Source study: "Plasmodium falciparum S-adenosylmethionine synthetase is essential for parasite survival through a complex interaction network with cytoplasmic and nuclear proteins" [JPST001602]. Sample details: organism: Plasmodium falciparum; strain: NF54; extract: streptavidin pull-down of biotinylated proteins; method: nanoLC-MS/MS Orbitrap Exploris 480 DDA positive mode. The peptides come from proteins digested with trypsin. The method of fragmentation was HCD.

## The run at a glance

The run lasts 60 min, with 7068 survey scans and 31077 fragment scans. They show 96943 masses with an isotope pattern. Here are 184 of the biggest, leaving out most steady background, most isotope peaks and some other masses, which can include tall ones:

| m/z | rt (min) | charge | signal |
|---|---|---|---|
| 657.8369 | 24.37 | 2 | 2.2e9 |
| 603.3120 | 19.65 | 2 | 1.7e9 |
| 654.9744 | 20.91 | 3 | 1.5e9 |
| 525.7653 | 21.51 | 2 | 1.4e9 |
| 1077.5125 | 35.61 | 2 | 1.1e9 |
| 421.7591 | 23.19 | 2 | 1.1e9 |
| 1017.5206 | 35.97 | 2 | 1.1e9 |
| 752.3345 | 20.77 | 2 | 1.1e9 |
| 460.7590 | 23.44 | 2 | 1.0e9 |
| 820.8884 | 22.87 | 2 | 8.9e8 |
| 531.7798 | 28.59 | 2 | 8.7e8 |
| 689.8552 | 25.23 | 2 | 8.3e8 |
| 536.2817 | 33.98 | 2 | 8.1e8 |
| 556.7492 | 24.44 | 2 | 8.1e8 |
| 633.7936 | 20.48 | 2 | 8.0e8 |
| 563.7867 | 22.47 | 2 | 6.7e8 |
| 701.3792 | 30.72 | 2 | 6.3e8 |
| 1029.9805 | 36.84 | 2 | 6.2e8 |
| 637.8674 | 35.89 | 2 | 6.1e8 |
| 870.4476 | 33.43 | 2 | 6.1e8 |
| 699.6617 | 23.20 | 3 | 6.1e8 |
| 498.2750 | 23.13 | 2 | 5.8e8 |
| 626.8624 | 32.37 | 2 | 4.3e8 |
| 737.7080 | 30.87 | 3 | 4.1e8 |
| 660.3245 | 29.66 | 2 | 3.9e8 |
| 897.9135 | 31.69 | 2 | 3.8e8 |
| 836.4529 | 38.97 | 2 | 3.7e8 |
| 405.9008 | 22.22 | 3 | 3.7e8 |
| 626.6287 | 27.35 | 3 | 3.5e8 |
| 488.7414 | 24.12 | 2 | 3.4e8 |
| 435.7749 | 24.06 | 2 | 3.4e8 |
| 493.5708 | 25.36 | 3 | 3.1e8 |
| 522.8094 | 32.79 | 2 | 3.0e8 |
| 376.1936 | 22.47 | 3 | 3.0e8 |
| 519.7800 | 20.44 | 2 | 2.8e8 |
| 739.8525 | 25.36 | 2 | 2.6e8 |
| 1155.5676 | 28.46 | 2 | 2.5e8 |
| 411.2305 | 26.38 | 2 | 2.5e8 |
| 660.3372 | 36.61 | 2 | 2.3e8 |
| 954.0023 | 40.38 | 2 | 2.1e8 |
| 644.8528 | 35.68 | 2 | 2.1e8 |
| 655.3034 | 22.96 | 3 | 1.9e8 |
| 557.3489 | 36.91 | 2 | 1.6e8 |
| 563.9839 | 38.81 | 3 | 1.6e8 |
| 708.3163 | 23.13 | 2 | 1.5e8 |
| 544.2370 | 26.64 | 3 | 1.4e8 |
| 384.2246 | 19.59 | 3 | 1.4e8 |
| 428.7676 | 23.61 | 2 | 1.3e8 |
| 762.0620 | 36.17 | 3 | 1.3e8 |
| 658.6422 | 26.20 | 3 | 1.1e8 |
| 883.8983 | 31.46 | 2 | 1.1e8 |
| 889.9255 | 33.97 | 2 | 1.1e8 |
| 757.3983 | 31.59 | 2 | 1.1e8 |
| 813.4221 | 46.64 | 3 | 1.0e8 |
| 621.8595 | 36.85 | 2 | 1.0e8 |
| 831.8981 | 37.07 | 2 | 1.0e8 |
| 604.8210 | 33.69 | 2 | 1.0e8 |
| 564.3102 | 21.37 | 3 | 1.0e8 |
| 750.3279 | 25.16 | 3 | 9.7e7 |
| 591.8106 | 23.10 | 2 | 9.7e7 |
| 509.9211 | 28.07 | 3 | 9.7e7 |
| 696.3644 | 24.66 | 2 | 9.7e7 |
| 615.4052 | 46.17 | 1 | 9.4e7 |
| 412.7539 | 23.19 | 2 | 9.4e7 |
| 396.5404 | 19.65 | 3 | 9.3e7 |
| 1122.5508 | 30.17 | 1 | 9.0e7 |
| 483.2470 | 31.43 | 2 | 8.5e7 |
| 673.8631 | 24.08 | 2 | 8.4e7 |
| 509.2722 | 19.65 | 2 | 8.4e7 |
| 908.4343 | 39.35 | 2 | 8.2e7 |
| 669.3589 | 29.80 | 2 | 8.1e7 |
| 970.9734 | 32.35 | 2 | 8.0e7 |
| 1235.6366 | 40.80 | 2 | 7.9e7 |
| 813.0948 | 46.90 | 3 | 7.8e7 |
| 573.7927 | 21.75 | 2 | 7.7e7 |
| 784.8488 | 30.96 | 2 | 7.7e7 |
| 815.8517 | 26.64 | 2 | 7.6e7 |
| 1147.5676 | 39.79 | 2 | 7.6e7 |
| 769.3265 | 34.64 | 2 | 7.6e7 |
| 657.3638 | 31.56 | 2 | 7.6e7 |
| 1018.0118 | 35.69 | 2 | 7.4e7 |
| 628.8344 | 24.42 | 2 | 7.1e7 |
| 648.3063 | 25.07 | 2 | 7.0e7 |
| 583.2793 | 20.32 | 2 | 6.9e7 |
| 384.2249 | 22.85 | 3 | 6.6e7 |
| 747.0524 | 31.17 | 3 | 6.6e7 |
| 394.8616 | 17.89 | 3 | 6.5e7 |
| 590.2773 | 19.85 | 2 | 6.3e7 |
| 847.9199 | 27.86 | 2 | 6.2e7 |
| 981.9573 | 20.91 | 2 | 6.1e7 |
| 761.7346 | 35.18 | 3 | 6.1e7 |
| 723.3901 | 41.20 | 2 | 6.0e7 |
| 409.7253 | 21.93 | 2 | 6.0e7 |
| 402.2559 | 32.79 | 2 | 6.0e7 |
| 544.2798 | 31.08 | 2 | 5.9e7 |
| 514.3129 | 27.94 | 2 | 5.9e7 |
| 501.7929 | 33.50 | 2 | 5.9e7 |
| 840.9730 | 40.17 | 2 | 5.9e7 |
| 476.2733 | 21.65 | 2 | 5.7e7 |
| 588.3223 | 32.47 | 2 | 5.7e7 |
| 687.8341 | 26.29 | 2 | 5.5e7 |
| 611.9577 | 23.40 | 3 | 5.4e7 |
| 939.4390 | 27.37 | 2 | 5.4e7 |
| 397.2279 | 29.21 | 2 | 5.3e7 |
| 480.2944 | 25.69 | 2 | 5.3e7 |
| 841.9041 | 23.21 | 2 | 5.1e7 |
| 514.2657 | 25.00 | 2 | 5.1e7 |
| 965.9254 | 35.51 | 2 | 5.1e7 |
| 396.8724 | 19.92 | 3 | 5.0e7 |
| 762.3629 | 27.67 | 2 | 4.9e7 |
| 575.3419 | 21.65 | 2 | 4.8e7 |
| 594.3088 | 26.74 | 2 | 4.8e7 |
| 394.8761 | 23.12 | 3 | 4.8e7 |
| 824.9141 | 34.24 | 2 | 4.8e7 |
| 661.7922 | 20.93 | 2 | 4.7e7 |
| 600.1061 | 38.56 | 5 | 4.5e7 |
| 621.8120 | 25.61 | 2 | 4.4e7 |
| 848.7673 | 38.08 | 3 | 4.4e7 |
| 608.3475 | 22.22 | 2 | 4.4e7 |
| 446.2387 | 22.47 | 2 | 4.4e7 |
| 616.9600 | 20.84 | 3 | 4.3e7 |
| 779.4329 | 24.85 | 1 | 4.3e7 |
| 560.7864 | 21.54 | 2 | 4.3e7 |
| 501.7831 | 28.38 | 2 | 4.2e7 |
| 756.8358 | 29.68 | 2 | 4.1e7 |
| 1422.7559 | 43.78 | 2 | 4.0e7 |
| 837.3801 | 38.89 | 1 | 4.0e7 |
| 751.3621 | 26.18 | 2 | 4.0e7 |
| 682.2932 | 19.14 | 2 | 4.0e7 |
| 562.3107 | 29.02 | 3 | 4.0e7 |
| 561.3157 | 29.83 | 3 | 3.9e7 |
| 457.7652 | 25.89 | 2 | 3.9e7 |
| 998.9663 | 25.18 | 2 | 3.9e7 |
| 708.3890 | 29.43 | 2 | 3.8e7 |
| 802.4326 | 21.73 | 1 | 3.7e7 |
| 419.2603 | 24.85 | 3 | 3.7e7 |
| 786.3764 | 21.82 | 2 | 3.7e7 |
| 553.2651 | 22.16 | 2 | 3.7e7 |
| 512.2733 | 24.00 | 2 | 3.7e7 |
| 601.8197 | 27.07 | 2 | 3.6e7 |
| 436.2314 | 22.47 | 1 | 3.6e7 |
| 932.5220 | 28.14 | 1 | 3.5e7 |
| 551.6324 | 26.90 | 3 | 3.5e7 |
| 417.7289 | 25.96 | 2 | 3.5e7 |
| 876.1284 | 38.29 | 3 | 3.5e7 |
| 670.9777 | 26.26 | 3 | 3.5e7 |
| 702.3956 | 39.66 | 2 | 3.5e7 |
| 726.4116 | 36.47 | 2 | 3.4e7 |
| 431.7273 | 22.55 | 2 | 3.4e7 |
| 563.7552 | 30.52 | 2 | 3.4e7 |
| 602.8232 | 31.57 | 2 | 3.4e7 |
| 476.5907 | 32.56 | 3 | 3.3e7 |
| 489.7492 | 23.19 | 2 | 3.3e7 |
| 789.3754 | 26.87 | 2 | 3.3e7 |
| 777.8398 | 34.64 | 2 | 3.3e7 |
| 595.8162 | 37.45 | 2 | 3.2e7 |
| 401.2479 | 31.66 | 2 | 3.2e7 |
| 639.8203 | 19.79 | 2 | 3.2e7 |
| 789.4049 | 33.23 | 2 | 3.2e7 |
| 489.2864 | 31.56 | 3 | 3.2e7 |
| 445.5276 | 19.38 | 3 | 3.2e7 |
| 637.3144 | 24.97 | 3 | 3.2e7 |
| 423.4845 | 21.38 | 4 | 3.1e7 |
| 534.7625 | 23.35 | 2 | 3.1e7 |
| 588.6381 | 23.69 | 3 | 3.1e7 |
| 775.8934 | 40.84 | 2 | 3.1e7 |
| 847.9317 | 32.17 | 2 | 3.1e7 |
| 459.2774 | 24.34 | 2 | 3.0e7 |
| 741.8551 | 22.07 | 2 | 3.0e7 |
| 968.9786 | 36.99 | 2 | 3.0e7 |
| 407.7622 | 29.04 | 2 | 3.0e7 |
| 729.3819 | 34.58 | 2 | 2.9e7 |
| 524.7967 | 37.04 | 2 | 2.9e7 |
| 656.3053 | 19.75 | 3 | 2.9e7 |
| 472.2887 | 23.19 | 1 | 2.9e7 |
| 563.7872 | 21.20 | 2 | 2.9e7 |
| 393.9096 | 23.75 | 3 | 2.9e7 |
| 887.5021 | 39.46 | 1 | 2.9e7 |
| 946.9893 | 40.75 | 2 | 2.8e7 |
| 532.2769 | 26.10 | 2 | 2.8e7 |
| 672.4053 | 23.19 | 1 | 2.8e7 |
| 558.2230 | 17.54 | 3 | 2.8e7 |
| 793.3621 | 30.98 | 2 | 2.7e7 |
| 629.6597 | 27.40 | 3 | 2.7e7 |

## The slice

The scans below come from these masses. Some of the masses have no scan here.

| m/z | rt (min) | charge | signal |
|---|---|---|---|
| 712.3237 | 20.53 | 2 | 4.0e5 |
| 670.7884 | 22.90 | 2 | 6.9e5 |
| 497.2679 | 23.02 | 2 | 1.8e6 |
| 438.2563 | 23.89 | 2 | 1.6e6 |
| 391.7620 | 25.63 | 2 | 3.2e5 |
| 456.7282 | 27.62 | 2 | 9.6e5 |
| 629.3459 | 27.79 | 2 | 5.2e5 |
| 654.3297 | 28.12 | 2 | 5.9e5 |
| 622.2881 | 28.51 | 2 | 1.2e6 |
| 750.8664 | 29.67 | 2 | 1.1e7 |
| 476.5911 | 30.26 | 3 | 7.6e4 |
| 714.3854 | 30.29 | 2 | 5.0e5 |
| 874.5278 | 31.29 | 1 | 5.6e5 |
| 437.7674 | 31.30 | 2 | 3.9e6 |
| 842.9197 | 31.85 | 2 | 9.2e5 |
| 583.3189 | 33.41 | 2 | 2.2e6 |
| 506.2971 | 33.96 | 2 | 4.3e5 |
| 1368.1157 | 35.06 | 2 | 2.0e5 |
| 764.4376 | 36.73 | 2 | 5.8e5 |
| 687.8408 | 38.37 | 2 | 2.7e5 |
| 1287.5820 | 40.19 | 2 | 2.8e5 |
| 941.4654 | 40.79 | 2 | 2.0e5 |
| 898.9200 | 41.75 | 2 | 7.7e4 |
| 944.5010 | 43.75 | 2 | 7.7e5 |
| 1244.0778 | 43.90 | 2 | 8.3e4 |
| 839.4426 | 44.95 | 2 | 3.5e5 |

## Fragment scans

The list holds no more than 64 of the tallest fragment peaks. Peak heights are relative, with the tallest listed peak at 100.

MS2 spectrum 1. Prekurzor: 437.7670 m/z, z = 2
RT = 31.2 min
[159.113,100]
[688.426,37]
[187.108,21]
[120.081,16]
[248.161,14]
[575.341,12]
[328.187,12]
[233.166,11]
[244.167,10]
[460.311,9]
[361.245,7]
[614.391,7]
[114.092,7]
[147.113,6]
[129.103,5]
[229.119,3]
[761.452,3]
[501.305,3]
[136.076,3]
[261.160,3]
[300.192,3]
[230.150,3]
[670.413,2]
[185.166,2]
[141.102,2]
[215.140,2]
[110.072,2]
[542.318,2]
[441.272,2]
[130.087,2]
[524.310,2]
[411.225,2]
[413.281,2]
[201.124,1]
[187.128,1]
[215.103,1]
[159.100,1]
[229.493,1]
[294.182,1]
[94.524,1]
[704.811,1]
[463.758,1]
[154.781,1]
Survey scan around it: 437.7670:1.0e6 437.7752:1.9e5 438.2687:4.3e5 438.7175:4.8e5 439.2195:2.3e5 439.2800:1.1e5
Peptide call: SVLDVLTK
Conf.: near certain, 99%
Lower-ranked matches: none close
Interpreted peaks: 129.10 = y1-H2O+, 130.09 = y1-NH3+, 147.11 = y1+, 159.11 = a2+, 187.11 = b2+, 201.12 = internal LD-CO, 215.10 = internal DV, 215.14 = internal LT, 229.12 = internal LD, 230.15 = y2-H2O+, 248.16 = y2+, 300.19 = b3+, 328.19 = internal VLD, 361.25 = y3+, 441.27 = internal LDVL, 460.31 = y4+, 575.34 = y5+, 670.41 = y6-H2O+, 688.43 = y6+

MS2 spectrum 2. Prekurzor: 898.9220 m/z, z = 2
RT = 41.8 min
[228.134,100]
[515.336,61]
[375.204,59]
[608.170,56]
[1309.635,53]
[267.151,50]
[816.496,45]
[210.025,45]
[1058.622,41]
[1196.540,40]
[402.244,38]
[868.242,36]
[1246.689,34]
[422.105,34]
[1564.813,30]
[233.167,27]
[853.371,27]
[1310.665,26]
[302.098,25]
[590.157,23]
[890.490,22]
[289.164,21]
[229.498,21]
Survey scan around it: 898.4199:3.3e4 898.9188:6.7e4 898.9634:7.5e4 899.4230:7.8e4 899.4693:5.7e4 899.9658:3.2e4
Peptide call: C[Pyro-carbamidomethyl]YDEGMELSTIIINR
Conf.: toss-up, 40%
Lower-ranked matches: other [toss-up, 60%]
Interpreted peaks: 228.13 = internal IN, 289.16 = y2+, 302.10 = internal DEG, 402.24 = y3+, 422.11 = b3+, 515.34 = y4+, 590.16 = b5-H2O+, 608.17 = b5+, 816.50 = y7+, 868.24 = b7+, 1058.62 = y9+, 1246.69 = y11+

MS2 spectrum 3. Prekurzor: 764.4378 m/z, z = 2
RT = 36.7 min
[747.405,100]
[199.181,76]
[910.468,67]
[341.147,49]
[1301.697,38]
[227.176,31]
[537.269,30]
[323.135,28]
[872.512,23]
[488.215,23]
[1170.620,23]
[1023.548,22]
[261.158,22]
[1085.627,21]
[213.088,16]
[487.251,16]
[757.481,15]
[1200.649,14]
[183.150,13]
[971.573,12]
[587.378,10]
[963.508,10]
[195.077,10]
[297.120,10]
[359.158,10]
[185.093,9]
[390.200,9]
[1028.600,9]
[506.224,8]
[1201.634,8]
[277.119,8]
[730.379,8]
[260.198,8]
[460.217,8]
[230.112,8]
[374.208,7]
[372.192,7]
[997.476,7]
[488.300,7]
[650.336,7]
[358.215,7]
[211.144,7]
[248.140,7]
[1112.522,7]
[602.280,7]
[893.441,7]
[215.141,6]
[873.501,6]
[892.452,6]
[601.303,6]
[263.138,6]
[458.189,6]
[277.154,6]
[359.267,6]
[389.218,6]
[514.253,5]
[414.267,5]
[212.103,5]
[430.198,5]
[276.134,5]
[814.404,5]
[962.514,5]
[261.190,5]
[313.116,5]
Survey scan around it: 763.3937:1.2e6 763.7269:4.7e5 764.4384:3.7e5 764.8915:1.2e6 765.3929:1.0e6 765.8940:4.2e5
Peptide call: LITDGGVDGIVEIVK
Conf.: near certain, 99%
Lower-ranked matches: none close
Interpreted peaks: 199.18 = a2+, 227.18 = b2+, 359.27 = y3+, 587.38 = y5+, 757.48 = y7+, 872.51 = y8+, 971.57 = y9+, 1028.60 = y10+, 1085.63 = y11+, 1200.65 = y12+, 1301.70 = y13+

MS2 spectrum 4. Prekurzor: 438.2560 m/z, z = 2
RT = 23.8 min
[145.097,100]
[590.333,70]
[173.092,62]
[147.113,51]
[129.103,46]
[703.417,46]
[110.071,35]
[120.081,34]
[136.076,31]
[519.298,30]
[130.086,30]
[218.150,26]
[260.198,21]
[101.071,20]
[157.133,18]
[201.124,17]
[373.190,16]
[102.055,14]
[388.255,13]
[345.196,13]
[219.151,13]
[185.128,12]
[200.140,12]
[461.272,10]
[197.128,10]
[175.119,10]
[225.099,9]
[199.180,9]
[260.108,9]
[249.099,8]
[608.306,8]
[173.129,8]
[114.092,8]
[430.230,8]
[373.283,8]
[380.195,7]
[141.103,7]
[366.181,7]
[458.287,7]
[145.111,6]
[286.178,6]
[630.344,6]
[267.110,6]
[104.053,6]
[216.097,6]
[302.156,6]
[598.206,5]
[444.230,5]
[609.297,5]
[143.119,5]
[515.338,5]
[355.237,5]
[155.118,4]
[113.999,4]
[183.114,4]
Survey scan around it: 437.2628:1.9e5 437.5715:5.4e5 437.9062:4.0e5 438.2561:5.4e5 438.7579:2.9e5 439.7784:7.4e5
Peptide call: TAIAMGIAK
Conf.: near certain, 99%
Lower-ranked matches: none close
Interpreted peaks: 104.05 = imm M, 129.10 = y1-H2O+, 130.09 = y1-NH3+, 145.10 = a2+, 147.11 = y1+, 157.13 = internal AI-CO, 173.09 = b2+, 185.13 = internal AI, 200.14 = y2-H2O+, 201.12 = y2-NH3+, 218.15 = y2+, 260.11 = internal AMG, 286.18 = b3+, 302.16 = internal MGI, 373.19 = internal IAMG, 388.26 = y4+, 519.30 = y5+, 590.33 = y6+, 703.42 = y7+

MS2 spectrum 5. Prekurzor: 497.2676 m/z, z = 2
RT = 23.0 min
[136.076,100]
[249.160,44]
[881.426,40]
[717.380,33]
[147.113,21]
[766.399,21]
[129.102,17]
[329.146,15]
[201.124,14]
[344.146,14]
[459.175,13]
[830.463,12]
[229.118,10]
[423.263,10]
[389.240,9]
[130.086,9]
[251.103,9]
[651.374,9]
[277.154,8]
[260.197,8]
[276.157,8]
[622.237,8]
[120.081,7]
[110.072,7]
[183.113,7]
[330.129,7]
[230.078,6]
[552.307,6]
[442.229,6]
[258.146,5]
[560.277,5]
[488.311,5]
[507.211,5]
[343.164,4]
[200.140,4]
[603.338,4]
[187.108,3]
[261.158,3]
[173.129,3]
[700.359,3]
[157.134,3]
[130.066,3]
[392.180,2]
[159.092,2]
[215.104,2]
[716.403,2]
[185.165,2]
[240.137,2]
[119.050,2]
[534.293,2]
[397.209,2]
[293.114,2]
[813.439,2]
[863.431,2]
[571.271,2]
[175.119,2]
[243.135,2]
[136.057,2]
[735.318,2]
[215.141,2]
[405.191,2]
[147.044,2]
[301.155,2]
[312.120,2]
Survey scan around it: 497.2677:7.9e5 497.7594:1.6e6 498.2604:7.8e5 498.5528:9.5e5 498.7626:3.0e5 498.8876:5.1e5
Peptide call: YLNDVIEK
Conf.: near certain, 99%
Lower-ranked matches: none close
Interpreted peaks: 129.10 = y1-H2O+, 130.09 = y1-NH3+, 136.08 = imm Y, 147.11 = y1+, 187.11 = internal DV-CO, 215.10 = internal DV, 215.14 = internal IE-CO, 230.08 = internal ND, 243.14 = internal IE, 249.16 = a2+, 258.15 = y2-H2O+, 276.16 = y2+, 277.15 = b2+, 329.15 = internal NDV, 343.16 = internal LND, 389.24 = y3+, 442.23 = internal LNDV, 488.31 = y4+, 603.34 = y5+, 717.38 = y6+, 813.44 = y7-NH3+, 830.46 = y7+

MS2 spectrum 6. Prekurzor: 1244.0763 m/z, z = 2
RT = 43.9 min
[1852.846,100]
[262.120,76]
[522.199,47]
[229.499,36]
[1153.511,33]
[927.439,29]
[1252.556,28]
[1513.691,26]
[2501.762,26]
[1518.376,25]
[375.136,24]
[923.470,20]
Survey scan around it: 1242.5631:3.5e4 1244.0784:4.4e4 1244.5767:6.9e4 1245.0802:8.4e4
Peptide call: FNMELPLENFVDDNGEAELYK
Conf.: very likely, 90%
Lower-ranked matches: none close
Interpreted peaks: 262.12 = b2+, 375.14 = internal NME, 522.20 = b4+, 1153.51 = y10+, 1252.56 = y11+, 1513.69 = y13+, 1852.85 = y16+

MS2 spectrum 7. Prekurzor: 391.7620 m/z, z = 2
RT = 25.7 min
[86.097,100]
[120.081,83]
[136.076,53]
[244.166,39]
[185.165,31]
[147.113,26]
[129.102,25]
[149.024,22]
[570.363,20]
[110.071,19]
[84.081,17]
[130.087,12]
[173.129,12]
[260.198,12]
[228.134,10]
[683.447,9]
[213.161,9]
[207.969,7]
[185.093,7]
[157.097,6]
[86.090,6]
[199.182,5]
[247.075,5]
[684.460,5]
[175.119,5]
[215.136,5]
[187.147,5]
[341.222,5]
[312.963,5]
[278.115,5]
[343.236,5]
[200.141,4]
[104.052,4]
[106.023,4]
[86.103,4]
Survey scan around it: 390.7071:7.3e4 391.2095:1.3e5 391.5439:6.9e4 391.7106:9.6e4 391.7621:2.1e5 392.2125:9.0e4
Peptide call: VLLNVPK
Conf.: very likely, 85%
Lower-ranked matches: other [long shot, 15%]
Interpreted peaks: 84.08 = imm K-NH3, 86.10 = imm L/I, 129.10 = y1-H2O+, 130.09 = y1-NH3+, 147.11 = y1+, 185.17 = a2+, 200.14 = internal LN-CO, 213.16 = b2+, 228.13 = internal LN, 244.17 = y2+, 341.22 = internal LLN, 343.24 = y3+, 570.36 = y5+, 683.45 = y6+

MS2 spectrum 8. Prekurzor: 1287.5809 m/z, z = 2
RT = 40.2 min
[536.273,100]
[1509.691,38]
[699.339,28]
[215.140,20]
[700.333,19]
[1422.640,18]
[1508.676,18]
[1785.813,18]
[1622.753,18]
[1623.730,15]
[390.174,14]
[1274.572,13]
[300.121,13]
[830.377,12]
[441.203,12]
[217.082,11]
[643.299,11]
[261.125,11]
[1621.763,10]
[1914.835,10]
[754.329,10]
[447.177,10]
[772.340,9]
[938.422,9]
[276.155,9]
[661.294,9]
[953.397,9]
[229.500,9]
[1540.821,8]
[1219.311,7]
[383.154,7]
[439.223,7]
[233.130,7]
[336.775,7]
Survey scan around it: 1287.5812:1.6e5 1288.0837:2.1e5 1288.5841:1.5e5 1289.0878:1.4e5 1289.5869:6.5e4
Peptide call: EITDTTEYLSFDDLTMYPYEK
Conf.: very likely, 90%
Lower-ranked matches: none close
Interpreted peaks: 215.14 = a2+, 217.08 = internal TD, 233.13 = internal YP-CO, 261.13 = internal YP, 276.16 = y2+, 439.22 = y3+, 441.20 = b4-H2O+, 447.18 = internal DTTE, 536.27 = y4+, 643.30 = b6-H2O+, 661.29 = b6+, 699.34 = y5+, 772.34 = b7-H2O+, 830.38 = y6+, 953.40 = b8+, 1274.57 = y10+, 1508.68 = y12+, 1621.76 = y13+, 1622.75 = y13+ M+1

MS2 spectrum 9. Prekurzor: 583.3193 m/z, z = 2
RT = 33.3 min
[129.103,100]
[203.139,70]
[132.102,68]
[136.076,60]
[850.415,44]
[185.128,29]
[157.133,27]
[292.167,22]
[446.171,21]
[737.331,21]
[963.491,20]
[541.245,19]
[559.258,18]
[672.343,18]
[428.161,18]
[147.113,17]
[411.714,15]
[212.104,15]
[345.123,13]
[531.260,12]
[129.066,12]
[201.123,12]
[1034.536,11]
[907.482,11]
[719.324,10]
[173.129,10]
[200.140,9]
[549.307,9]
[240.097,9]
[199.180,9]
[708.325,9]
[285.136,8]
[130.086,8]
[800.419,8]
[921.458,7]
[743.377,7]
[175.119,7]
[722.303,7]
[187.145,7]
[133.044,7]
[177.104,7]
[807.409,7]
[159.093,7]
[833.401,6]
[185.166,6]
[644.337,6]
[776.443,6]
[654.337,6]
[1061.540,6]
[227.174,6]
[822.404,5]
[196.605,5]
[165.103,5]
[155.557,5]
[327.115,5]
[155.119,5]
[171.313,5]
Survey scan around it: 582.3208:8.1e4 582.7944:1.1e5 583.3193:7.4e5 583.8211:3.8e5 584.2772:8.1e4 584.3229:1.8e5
Peptide call: YKPSC[Carbamidomethyl]TILAL
Conf.: near certain, 99%
Lower-ranked matches: none close
Interpreted peaks: 132.10 = y1+, 133.04 = imm C(cam), 136.08 = imm Y, 185.13 = y2-H2O+, 203.14 = y2+, 292.17 = b2+, 327.12 = internal PSC[Carbamidomethyl]-H2O, 345.12 = internal PSC[Carbamidomethyl], 446.17 = internal PSC[Carbamidomethyl]T, 559.26 = internal PSC[Carbamidomethyl]TI, 672.34 = internal PSC[Carbamidomethyl]TIL, 719.32 = b6-H2O+, 737.33 = b6+, 850.42 = b7+, 963.49 = b8+, 1034.54 = b9+

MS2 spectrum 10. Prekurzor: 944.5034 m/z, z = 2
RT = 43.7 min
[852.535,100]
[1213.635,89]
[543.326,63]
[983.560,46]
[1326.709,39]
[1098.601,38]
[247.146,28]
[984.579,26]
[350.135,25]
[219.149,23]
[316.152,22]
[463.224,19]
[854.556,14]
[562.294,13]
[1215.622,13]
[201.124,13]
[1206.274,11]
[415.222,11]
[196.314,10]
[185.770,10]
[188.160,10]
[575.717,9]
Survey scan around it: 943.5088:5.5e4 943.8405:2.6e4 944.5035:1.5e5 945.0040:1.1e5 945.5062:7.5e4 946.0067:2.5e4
Peptide call: VFSDLIDDMPVLPTGIR
Conf.: very likely, 90%
Lower-ranked matches: none close
Interpreted peaks: 219.15 = a2+, 247.15 = b2+, 316.15 = internal SDL, 350.14 = internal FSD, 463.22 = internal FSDL, 543.33 = y5+, 562.29 = b5+, 852.54 = y8+, 983.56 = y9+, 1098.60 = y10+, 1213.64 = y11+, 1326.71 = y12+

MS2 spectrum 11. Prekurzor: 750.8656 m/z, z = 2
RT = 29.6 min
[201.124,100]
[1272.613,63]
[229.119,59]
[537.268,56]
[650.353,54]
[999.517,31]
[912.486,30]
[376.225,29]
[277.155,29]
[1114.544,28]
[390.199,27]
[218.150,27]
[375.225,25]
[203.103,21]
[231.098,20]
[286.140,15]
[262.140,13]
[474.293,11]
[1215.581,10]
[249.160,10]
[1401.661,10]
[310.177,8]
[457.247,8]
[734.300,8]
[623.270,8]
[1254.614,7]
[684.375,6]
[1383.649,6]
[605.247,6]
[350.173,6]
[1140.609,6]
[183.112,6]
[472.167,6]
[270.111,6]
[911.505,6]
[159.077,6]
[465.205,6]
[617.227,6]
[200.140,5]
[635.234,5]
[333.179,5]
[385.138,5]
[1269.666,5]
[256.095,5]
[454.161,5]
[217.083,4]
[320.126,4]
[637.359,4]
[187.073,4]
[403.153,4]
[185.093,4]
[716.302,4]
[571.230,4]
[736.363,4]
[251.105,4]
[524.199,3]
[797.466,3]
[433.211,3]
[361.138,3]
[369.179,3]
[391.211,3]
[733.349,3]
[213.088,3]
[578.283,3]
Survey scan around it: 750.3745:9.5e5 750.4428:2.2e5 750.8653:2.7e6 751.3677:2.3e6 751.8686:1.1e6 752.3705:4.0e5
Peptide call: VEGTDSYVIFGDAK
Conf.: near certain, 99%
Lower-ranked matches: none close
Interpreted peaks: 159.08 = internal GT, 187.07 = internal EG, 200.14 = y2-H2O+, 201.12 = a2+, 217.08 = internal TD, 218.15 = y2+, 229.12 = b2+, 251.11 = internal SY, 286.14 = b3+, 320.13 = internal FGD, 333.18 = y3+, 350.17 = internal SYV, 361.14 = internal GTDS, 369.18 = b4-H2O+, 376.23 = internal YVI, 390.20 = y4+, 433.21 = internal IFGD, 537.27 = y5+, 650.35 = y6+, 734.30 = b7-H2O+, 912.49 = y8+, 999.52 = y9+, 1114.54 = y10+, 1215.58 = y11+, 1254.61 = y12-H2O+, 1272.61 = y12+, 1383.65 = y13-H2O+, 1401.66 = y13+
Likely also present: TEETQNLNLFYK [z=2] - 231.10 = b2+, 310.18 = y2+, 457.25 = y3+, 684.38 = y5+, 911.51 = y7+, 1140.61 = y9+

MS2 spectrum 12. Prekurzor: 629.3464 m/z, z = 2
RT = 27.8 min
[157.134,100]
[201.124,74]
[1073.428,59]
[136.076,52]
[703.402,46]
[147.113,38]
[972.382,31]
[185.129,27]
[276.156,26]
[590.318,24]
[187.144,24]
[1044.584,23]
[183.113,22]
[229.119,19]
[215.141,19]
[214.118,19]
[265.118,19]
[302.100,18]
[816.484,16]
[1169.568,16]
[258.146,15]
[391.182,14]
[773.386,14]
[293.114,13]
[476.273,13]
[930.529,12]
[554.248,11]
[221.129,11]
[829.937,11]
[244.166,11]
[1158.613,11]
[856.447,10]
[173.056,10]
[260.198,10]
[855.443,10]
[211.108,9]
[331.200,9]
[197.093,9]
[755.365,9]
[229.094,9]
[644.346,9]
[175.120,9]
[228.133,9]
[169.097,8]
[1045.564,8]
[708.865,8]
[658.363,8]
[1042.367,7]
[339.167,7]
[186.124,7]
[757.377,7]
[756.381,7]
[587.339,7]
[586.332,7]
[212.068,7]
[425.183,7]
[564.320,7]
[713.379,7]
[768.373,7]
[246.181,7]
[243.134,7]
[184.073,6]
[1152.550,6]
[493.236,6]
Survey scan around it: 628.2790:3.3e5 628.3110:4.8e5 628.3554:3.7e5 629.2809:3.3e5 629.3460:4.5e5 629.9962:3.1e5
Peptide call: VNNNLLNSIEK
Conf.: near certain, 99%
Lower-ranked matches: none close
Interpreted peaks: 147.11 = y1+, 186.12 = a2+, 197.09 = b2-NH3+, 214.12 = b2+, 258.15 = y2-H2O+, 276.16 = y2+, 425.18 = b4-NH3+, 476.27 = y4+, 590.32 = y5+, 703.40 = y6+, 816.48 = y7+, 930.53 = y8+, 1044.58 = y9+, 1158.61 = y10+

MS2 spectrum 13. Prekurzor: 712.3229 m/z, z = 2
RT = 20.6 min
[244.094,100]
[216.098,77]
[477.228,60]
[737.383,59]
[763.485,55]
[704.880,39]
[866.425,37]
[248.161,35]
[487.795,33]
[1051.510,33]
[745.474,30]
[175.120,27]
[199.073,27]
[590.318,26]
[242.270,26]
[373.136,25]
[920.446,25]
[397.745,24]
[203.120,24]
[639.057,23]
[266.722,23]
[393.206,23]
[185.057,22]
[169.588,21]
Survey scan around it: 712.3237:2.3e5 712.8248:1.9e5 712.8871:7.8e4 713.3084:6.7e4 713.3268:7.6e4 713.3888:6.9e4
Peptide call: NEENAEFINDTK
Conf.: near certain, 99%
Lower-ranked matches: none close
Interpreted peaks: 216.10 = a2+, 244.09 = b2+, 248.16 = y2+, 373.14 = b3+, 477.23 = y4+, 590.32 = y5+, 737.38 = y6+, 866.43 = y7+, 920.45 = y8-NH3+, 1051.51 = y9+

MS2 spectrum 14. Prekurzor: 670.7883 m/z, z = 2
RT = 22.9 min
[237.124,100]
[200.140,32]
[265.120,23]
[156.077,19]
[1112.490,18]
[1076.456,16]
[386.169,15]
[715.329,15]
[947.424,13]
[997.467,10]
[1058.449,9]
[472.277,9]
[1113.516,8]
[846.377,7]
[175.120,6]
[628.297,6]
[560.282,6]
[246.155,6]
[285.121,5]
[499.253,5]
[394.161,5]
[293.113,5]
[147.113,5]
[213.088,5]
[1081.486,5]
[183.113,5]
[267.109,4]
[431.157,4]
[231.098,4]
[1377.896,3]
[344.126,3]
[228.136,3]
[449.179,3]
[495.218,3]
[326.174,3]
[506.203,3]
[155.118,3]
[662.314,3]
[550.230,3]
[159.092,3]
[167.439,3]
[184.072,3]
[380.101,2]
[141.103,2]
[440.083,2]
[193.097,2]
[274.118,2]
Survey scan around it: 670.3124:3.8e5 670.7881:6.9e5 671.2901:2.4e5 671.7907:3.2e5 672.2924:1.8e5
Peptide call: TYETMSEITEH
Conf.: near certain, 99%
Lower-ranked matches: none close
Interpreted peaks: 156.08 = y1+, 213.09 = internal ET-H2O, 231.10 = internal ET, 237.12 = a2+, 265.12 = b2+, 267.11 = y2-H2O+, 285.12 = y2+, 293.11 = internal YE, 386.17 = y3+, 394.16 = b3+, 495.22 = b4+, 499.25 = y4+, 628.30 = y5+, 715.33 = y6+, 846.38 = y7+, 947.42 = y8+, 1058.45 = y9-H2O+, 1076.46 = y9+

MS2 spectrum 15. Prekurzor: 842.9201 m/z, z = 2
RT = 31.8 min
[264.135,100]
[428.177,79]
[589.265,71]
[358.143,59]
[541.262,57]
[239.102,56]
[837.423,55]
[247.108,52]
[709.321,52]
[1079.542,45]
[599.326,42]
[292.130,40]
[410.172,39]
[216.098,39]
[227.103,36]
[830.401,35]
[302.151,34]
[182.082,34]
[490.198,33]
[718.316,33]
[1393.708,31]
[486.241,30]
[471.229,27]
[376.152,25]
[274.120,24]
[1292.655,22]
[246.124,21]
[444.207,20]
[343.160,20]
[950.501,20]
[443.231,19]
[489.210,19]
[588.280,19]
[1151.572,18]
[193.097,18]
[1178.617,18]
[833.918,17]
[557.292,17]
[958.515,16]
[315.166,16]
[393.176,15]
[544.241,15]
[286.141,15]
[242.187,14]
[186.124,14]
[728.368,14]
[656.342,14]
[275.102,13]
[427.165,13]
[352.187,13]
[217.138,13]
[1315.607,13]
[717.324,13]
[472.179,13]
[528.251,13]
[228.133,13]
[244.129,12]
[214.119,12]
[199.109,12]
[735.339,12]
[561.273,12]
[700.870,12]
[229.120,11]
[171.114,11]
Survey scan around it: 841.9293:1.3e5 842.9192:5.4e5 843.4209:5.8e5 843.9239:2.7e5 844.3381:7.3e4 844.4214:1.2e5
Peptide call: QYTNVEIKPEMIGY
Conf.: near certain, 99%
Lower-ranked matches: none close
Interpreted peaks: 171.11 = internal IG, 182.08 = y1+, 186.12 = internal NV-CO, 199.11 = internal PE-CO, 214.12 = internal NV, 216.10 = internal TN, 227.10 = internal PE, 229.12 = internal VE, 239.10 = y2+, 242.19 = internal IK, 264.14 = a2+, 274.12 = b2-H2O+, 275.10 = b2-NH3+, 292.13 = b2+, 302.15 = internal MIG, 315.17 = internal TNV, 343.16 = internal NVE, 352.19 = y3+, 358.14 = internal PEM, 376.15 = b3-NH3+, 393.18 = b3+, 444.21 = internal TNVE, 471.23 = internal PEMI, 486.24 = internal KPEM, 489.21 = b4-H2O+, 490.20 = b4-NH3+, 528.25 = internal PEMIG, 588.28 = b5-H2O+, 589.27 = b5-NH3+, 709.32 = y6+, 717.32 = b6-H2O+, 718.32 = b6-NH3+, 735.34 = b6+, 830.40 = b7-H2O+, 833.92 = parent-H2O++, 837.42 = y7+, 950.50 = y8+, 958.52 = b8-H2O+, 1079.54 = y9+, 1178.62 = y10+, 1292.66 = y11+, 1393.71 = y12+

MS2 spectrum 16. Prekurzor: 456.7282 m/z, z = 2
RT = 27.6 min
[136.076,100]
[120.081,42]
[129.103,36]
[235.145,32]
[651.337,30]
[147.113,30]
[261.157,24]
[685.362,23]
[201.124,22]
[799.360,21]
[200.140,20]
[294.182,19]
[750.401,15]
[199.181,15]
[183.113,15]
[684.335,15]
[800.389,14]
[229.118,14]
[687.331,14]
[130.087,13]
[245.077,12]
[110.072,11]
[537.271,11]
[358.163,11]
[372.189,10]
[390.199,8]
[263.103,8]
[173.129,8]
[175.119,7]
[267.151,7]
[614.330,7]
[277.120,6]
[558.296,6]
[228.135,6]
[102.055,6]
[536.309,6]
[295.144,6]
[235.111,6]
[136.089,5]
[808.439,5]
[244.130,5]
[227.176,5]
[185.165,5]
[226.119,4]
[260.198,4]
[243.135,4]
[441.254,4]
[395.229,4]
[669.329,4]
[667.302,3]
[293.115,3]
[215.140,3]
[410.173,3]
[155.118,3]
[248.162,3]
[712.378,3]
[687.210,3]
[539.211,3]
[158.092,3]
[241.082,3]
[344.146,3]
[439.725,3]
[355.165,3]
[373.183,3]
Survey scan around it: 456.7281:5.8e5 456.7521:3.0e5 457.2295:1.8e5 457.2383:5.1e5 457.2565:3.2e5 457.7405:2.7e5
Peptide call: IDFFENK
Conf.: near certain, 99%
Lower-ranked matches: none close
Interpreted peaks: 102.06 = imm E, 120.08 = imm F, 129.10 = y1-H2O+, 130.09 = y1-NH3+, 147.11 = y1+, 201.12 = a2+, 229.12 = b2+, 244.13 = y2-NH3+, 261.16 = y2+, 372.19 = y3-H2O+, 390.20 = y3+, 410.17 = internal DFF, 537.27 = y4+, 539.21 = internal DFFE, 667.30 = y5-NH3+, 684.34 = y5+, 799.36 = y6+

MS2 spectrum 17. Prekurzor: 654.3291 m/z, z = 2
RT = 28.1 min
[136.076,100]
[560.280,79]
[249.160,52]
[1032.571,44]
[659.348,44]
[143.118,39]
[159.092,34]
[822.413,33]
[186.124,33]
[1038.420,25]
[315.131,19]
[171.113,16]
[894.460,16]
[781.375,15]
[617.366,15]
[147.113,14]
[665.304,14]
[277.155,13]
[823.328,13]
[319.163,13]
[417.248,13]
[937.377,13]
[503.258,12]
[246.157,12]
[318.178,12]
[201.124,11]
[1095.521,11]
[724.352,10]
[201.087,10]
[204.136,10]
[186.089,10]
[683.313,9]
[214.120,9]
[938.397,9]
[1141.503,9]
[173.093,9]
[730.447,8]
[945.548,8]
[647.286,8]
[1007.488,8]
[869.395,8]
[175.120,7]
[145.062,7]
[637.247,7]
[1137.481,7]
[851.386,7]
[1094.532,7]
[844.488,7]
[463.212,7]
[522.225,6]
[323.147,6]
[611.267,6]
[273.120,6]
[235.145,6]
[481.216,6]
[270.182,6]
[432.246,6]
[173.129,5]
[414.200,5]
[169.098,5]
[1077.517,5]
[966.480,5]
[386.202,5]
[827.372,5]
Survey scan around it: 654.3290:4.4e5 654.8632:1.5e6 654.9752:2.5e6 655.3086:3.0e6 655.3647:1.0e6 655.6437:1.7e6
Peptide call: AENVLGYELN[Deamidated]GK
Conf.: very likely, 95%
Lower-ranked matches: none close
Interpreted peaks: 136.08 = imm Y, 147.11 = y1+, 173.09 = a2+, 186.12 = y2-H2O+, 201.09 = b2+, 204.14 = y2+, 270.18 = internal VLG, 315.13 = b3+, 319.16 = y3+, 386.20 = a4+, 414.20 = b4+, 432.25 = y4+, 724.35 = y6+, 781.38 = y7+, 894.46 = y8+

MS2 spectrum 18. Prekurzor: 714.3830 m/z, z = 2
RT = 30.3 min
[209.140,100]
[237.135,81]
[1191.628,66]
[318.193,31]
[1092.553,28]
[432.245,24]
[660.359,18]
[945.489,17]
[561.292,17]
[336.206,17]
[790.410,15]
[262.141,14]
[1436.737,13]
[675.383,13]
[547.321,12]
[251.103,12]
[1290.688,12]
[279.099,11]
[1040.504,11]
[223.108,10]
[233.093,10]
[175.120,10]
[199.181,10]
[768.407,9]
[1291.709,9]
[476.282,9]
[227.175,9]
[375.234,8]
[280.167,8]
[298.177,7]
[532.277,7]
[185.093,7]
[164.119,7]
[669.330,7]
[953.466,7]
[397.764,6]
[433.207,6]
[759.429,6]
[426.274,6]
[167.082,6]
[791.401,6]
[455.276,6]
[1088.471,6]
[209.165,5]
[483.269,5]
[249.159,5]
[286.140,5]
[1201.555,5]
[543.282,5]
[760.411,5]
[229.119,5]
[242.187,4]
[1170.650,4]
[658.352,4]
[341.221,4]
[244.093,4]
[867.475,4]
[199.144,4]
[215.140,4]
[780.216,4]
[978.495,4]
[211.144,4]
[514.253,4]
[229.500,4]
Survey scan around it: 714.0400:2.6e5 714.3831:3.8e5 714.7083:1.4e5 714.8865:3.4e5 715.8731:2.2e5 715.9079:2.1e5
Peptide call: HVVFGEVVEGLDK
Conf.: near certain, 99%
Lower-ranked matches: none close
Interpreted peaks: 199.14 = internal VV, 209.14 = a2+, 229.12 = internal EV, 237.14 = b2+, 262.14 = y2+, 286.14 = internal GEV, 318.19 = b3-H2O+, 336.21 = b3+, 432.25 = y4+, 433.21 = internal VFGE, 455.28 = a4+, 483.27 = b4+, 543.28 = y5-H2O+, 561.29 = y5+, 660.36 = y6+, 669.33 = b6+, 759.43 = y7+, 768.41 = b7+, 867.48 = b8+, 945.49 = y9+, 978.50 = b9-H2O+, 1092.55 = y10+, 1191.63 = y11+, 1290.69 = y12+
Likely also present: YDPSLKPLSVSYDQATSLR [z=3] - 175.12 = y1+, 279.10 = b2+, 375.23 = y3+, 476.28 = y4+, 547.32 = y5+, 675.38 = y6+, 790.41 = y7+, 953.47 = y8+, 1040.50 = y9+, 1436.74 = y13+

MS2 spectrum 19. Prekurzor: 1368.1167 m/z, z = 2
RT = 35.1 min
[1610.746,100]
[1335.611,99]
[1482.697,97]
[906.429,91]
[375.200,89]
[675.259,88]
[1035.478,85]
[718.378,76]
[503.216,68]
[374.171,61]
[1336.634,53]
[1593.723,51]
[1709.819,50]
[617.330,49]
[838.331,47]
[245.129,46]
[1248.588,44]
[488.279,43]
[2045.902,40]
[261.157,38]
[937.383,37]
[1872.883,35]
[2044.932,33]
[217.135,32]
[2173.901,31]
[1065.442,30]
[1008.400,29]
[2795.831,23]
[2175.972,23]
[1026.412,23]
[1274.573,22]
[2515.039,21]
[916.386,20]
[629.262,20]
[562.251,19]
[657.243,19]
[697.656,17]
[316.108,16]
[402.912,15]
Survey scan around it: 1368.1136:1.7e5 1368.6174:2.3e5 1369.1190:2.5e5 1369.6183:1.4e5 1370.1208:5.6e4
Peptide call: TSPFEEGDYVQFSNVEGMTEINNK
Conf.: near certain, 99%
Lower-ranked matches: none close
Interpreted peaks: 217.14 = internal PF-CO, 245.13 = internal PF, 261.16 = y2+, 374.17 = internal PFE, 375.20 = y3+, 488.28 = y4+, 503.22 = internal PFEE, 562.25 = b5+, 617.33 = y5+, 675.26 = internal PFEEGD, 718.38 = y6+, 906.43 = y8+, 1008.40 = b9-H2O+, 1026.41 = b9+, 1035.48 = y9+, 1248.59 = y11+, 1335.61 = y12+, 1482.70 = y13+, 1593.72 = y14-NH3+, 1610.75 = y14+, 1709.82 = y15+, 1872.88 = y16+, 2044.93 = y18+

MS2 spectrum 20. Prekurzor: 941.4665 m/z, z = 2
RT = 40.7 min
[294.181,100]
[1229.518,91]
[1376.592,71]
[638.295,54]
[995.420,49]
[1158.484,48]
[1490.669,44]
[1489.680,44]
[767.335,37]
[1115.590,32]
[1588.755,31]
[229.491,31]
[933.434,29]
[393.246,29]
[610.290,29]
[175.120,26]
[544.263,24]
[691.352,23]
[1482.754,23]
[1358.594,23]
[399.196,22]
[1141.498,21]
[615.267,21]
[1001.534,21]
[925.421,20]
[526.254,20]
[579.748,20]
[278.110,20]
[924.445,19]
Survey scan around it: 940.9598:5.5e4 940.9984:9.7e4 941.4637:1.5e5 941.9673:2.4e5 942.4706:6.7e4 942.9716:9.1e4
Peptide call: [Gln->pyro-Glu]-QEFIHENNYAFLVFK
Conf.: near certain, 99%
Lower-ranked matches: none close
Interpreted peaks: 294.18 = y2+, 393.25 = y3+, 579.75 = b9++, 615.27 = b10++, 638.30 = b5+, 691.35 = y11++, 767.34 = b6+, 995.42 = b8+, 1001.53 = y8+, 1115.59 = y9+, 1158.48 = b9+, 1229.52 = b10+, 1358.59 = b11-H2O+, 1376.59 = b11+, 1489.68 = b12+, 1588.76 = b13+

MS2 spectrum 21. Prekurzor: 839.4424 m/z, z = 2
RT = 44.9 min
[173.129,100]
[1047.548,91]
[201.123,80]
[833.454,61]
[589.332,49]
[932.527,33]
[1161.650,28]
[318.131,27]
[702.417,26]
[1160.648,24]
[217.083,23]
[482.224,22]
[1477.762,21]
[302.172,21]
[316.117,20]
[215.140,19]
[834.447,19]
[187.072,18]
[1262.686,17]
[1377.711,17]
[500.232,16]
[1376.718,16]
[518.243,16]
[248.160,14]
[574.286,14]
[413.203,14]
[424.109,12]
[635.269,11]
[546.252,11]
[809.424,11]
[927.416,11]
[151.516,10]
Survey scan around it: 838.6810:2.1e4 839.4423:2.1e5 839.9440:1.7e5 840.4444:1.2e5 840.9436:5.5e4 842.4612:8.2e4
Peptide call: SLTDTIDVMINNITK
Conf.: near certain, 99%
Lower-ranked matches: none close
Interpreted peaks: 173.13 = a2+, 201.12 = b2+, 215.14 = internal LT, 217.08 = internal TD, 248.16 = y2+, 302.17 = b3+, 318.13 = internal TDT, 500.23 = b5-H2O+, 518.24 = b5+, 589.33 = y5+, 702.42 = y6+, 833.45 = y7+, 932.53 = y8+, 1047.55 = y9+, 1160.65 = y10+, 1161.65 = y10+ M+1, 1376.72 = y12+, 1377.71 = y12+ M+1, 1477.76 = y13+

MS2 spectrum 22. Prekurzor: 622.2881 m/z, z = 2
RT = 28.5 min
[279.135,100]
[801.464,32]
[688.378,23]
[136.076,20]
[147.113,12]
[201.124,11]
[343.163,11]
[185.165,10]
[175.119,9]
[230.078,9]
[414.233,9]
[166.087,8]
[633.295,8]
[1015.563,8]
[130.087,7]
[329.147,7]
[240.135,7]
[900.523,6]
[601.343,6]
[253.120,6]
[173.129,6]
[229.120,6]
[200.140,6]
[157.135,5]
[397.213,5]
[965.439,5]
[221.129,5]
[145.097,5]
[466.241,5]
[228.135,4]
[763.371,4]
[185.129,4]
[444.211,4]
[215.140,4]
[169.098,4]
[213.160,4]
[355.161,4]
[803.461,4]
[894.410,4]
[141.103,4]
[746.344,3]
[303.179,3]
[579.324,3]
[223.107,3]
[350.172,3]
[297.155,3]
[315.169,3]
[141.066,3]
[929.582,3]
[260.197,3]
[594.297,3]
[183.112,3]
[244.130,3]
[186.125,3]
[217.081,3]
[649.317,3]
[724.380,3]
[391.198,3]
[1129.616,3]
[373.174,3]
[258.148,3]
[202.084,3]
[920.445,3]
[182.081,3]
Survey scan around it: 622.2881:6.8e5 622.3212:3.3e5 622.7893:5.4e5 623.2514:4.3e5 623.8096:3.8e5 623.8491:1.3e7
Peptide call: DKEYLNMAPY
Conf.: near certain, 99%
Lower-ranked matches: none close
Interpreted peaks: 136.08 = imm Y, 182.08 = y1+, 244.13 = b2+, 279.14 = y2+, 350.17 = y3+, 355.16 = b3-H2O+, 373.17 = b3+, 391.20 = internal YLN, 649.32 = b5+, 746.34 = b6-NH3+, 763.37 = b6+, 894.41 = b7+, 965.44 = b8+

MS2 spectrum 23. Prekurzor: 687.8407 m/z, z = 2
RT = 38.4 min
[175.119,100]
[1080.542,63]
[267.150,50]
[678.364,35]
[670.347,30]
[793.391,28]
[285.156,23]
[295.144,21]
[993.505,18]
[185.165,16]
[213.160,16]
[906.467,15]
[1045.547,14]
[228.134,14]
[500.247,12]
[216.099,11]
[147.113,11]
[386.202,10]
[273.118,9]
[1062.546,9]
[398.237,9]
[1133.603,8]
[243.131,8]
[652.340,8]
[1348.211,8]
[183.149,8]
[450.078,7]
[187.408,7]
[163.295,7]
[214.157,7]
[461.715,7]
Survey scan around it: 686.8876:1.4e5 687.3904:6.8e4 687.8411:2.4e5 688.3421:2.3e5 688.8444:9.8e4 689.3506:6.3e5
Peptide call: FFSSLDLFNER
Conf.: near certain, 99%
Lower-ranked matches: none close
Interpreted peaks: 175.12 = y1+, 267.15 = a2+, 295.14 = b2+, 678.36 = y5+, 793.39 = y6+, 906.47 = y7+, 993.51 = y8+, 1062.55 = y9-H2O+, 1080.54 = y9+

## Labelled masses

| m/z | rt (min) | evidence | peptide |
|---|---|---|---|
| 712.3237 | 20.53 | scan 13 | NEENAEFINDTK |
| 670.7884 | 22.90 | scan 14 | TYETMSEITEH |
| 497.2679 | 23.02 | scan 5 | YLNDVIEK |
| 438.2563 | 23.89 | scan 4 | TAIAMGIAK |
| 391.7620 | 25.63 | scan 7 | VLLNVPK |
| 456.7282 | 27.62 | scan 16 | IDFFENK |
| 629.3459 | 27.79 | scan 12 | VNNNLLNSIEK |
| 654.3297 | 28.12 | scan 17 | AENVLGYELN[Deamidated]GK |
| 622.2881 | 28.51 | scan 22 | DKEYLNMAPY |
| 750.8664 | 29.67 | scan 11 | VEGTDSYVIFGDAK |
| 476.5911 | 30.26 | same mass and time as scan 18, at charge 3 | HVVFGEVVEGLDK |
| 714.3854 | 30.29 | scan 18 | HVVFGEVVEGLDK |
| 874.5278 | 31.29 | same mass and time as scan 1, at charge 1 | SVLDVLTK |
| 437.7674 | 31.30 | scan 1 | SVLDVLTK |
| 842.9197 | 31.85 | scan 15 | QYTNVEIKPEMIGY |
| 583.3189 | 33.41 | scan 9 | YKPSC[Carbamidomethyl]TILAL |
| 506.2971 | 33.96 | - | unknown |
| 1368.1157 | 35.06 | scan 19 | TSPFEEGDYVQFSNVEGMTEINNK |
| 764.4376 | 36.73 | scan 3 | LITDGGVDGIVEIVK |
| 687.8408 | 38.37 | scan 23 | FFSSLDLFNER |
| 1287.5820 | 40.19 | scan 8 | EITDTTEYLSFDDLTMYPYEK |
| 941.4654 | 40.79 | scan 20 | [Gln->pyro-Glu]-QEFIHENNYAFLVFK |
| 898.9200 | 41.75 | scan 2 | C[Pyro-carbamidomethyl]YDEGMELSTIIINR (only a guess) |
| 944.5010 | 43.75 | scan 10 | VFSDLIDDMPVLPTGIR |
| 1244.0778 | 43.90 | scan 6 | FNMELPLENFVDDNGEAELYK |
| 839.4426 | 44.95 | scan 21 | SLTDTIDVMINNITK |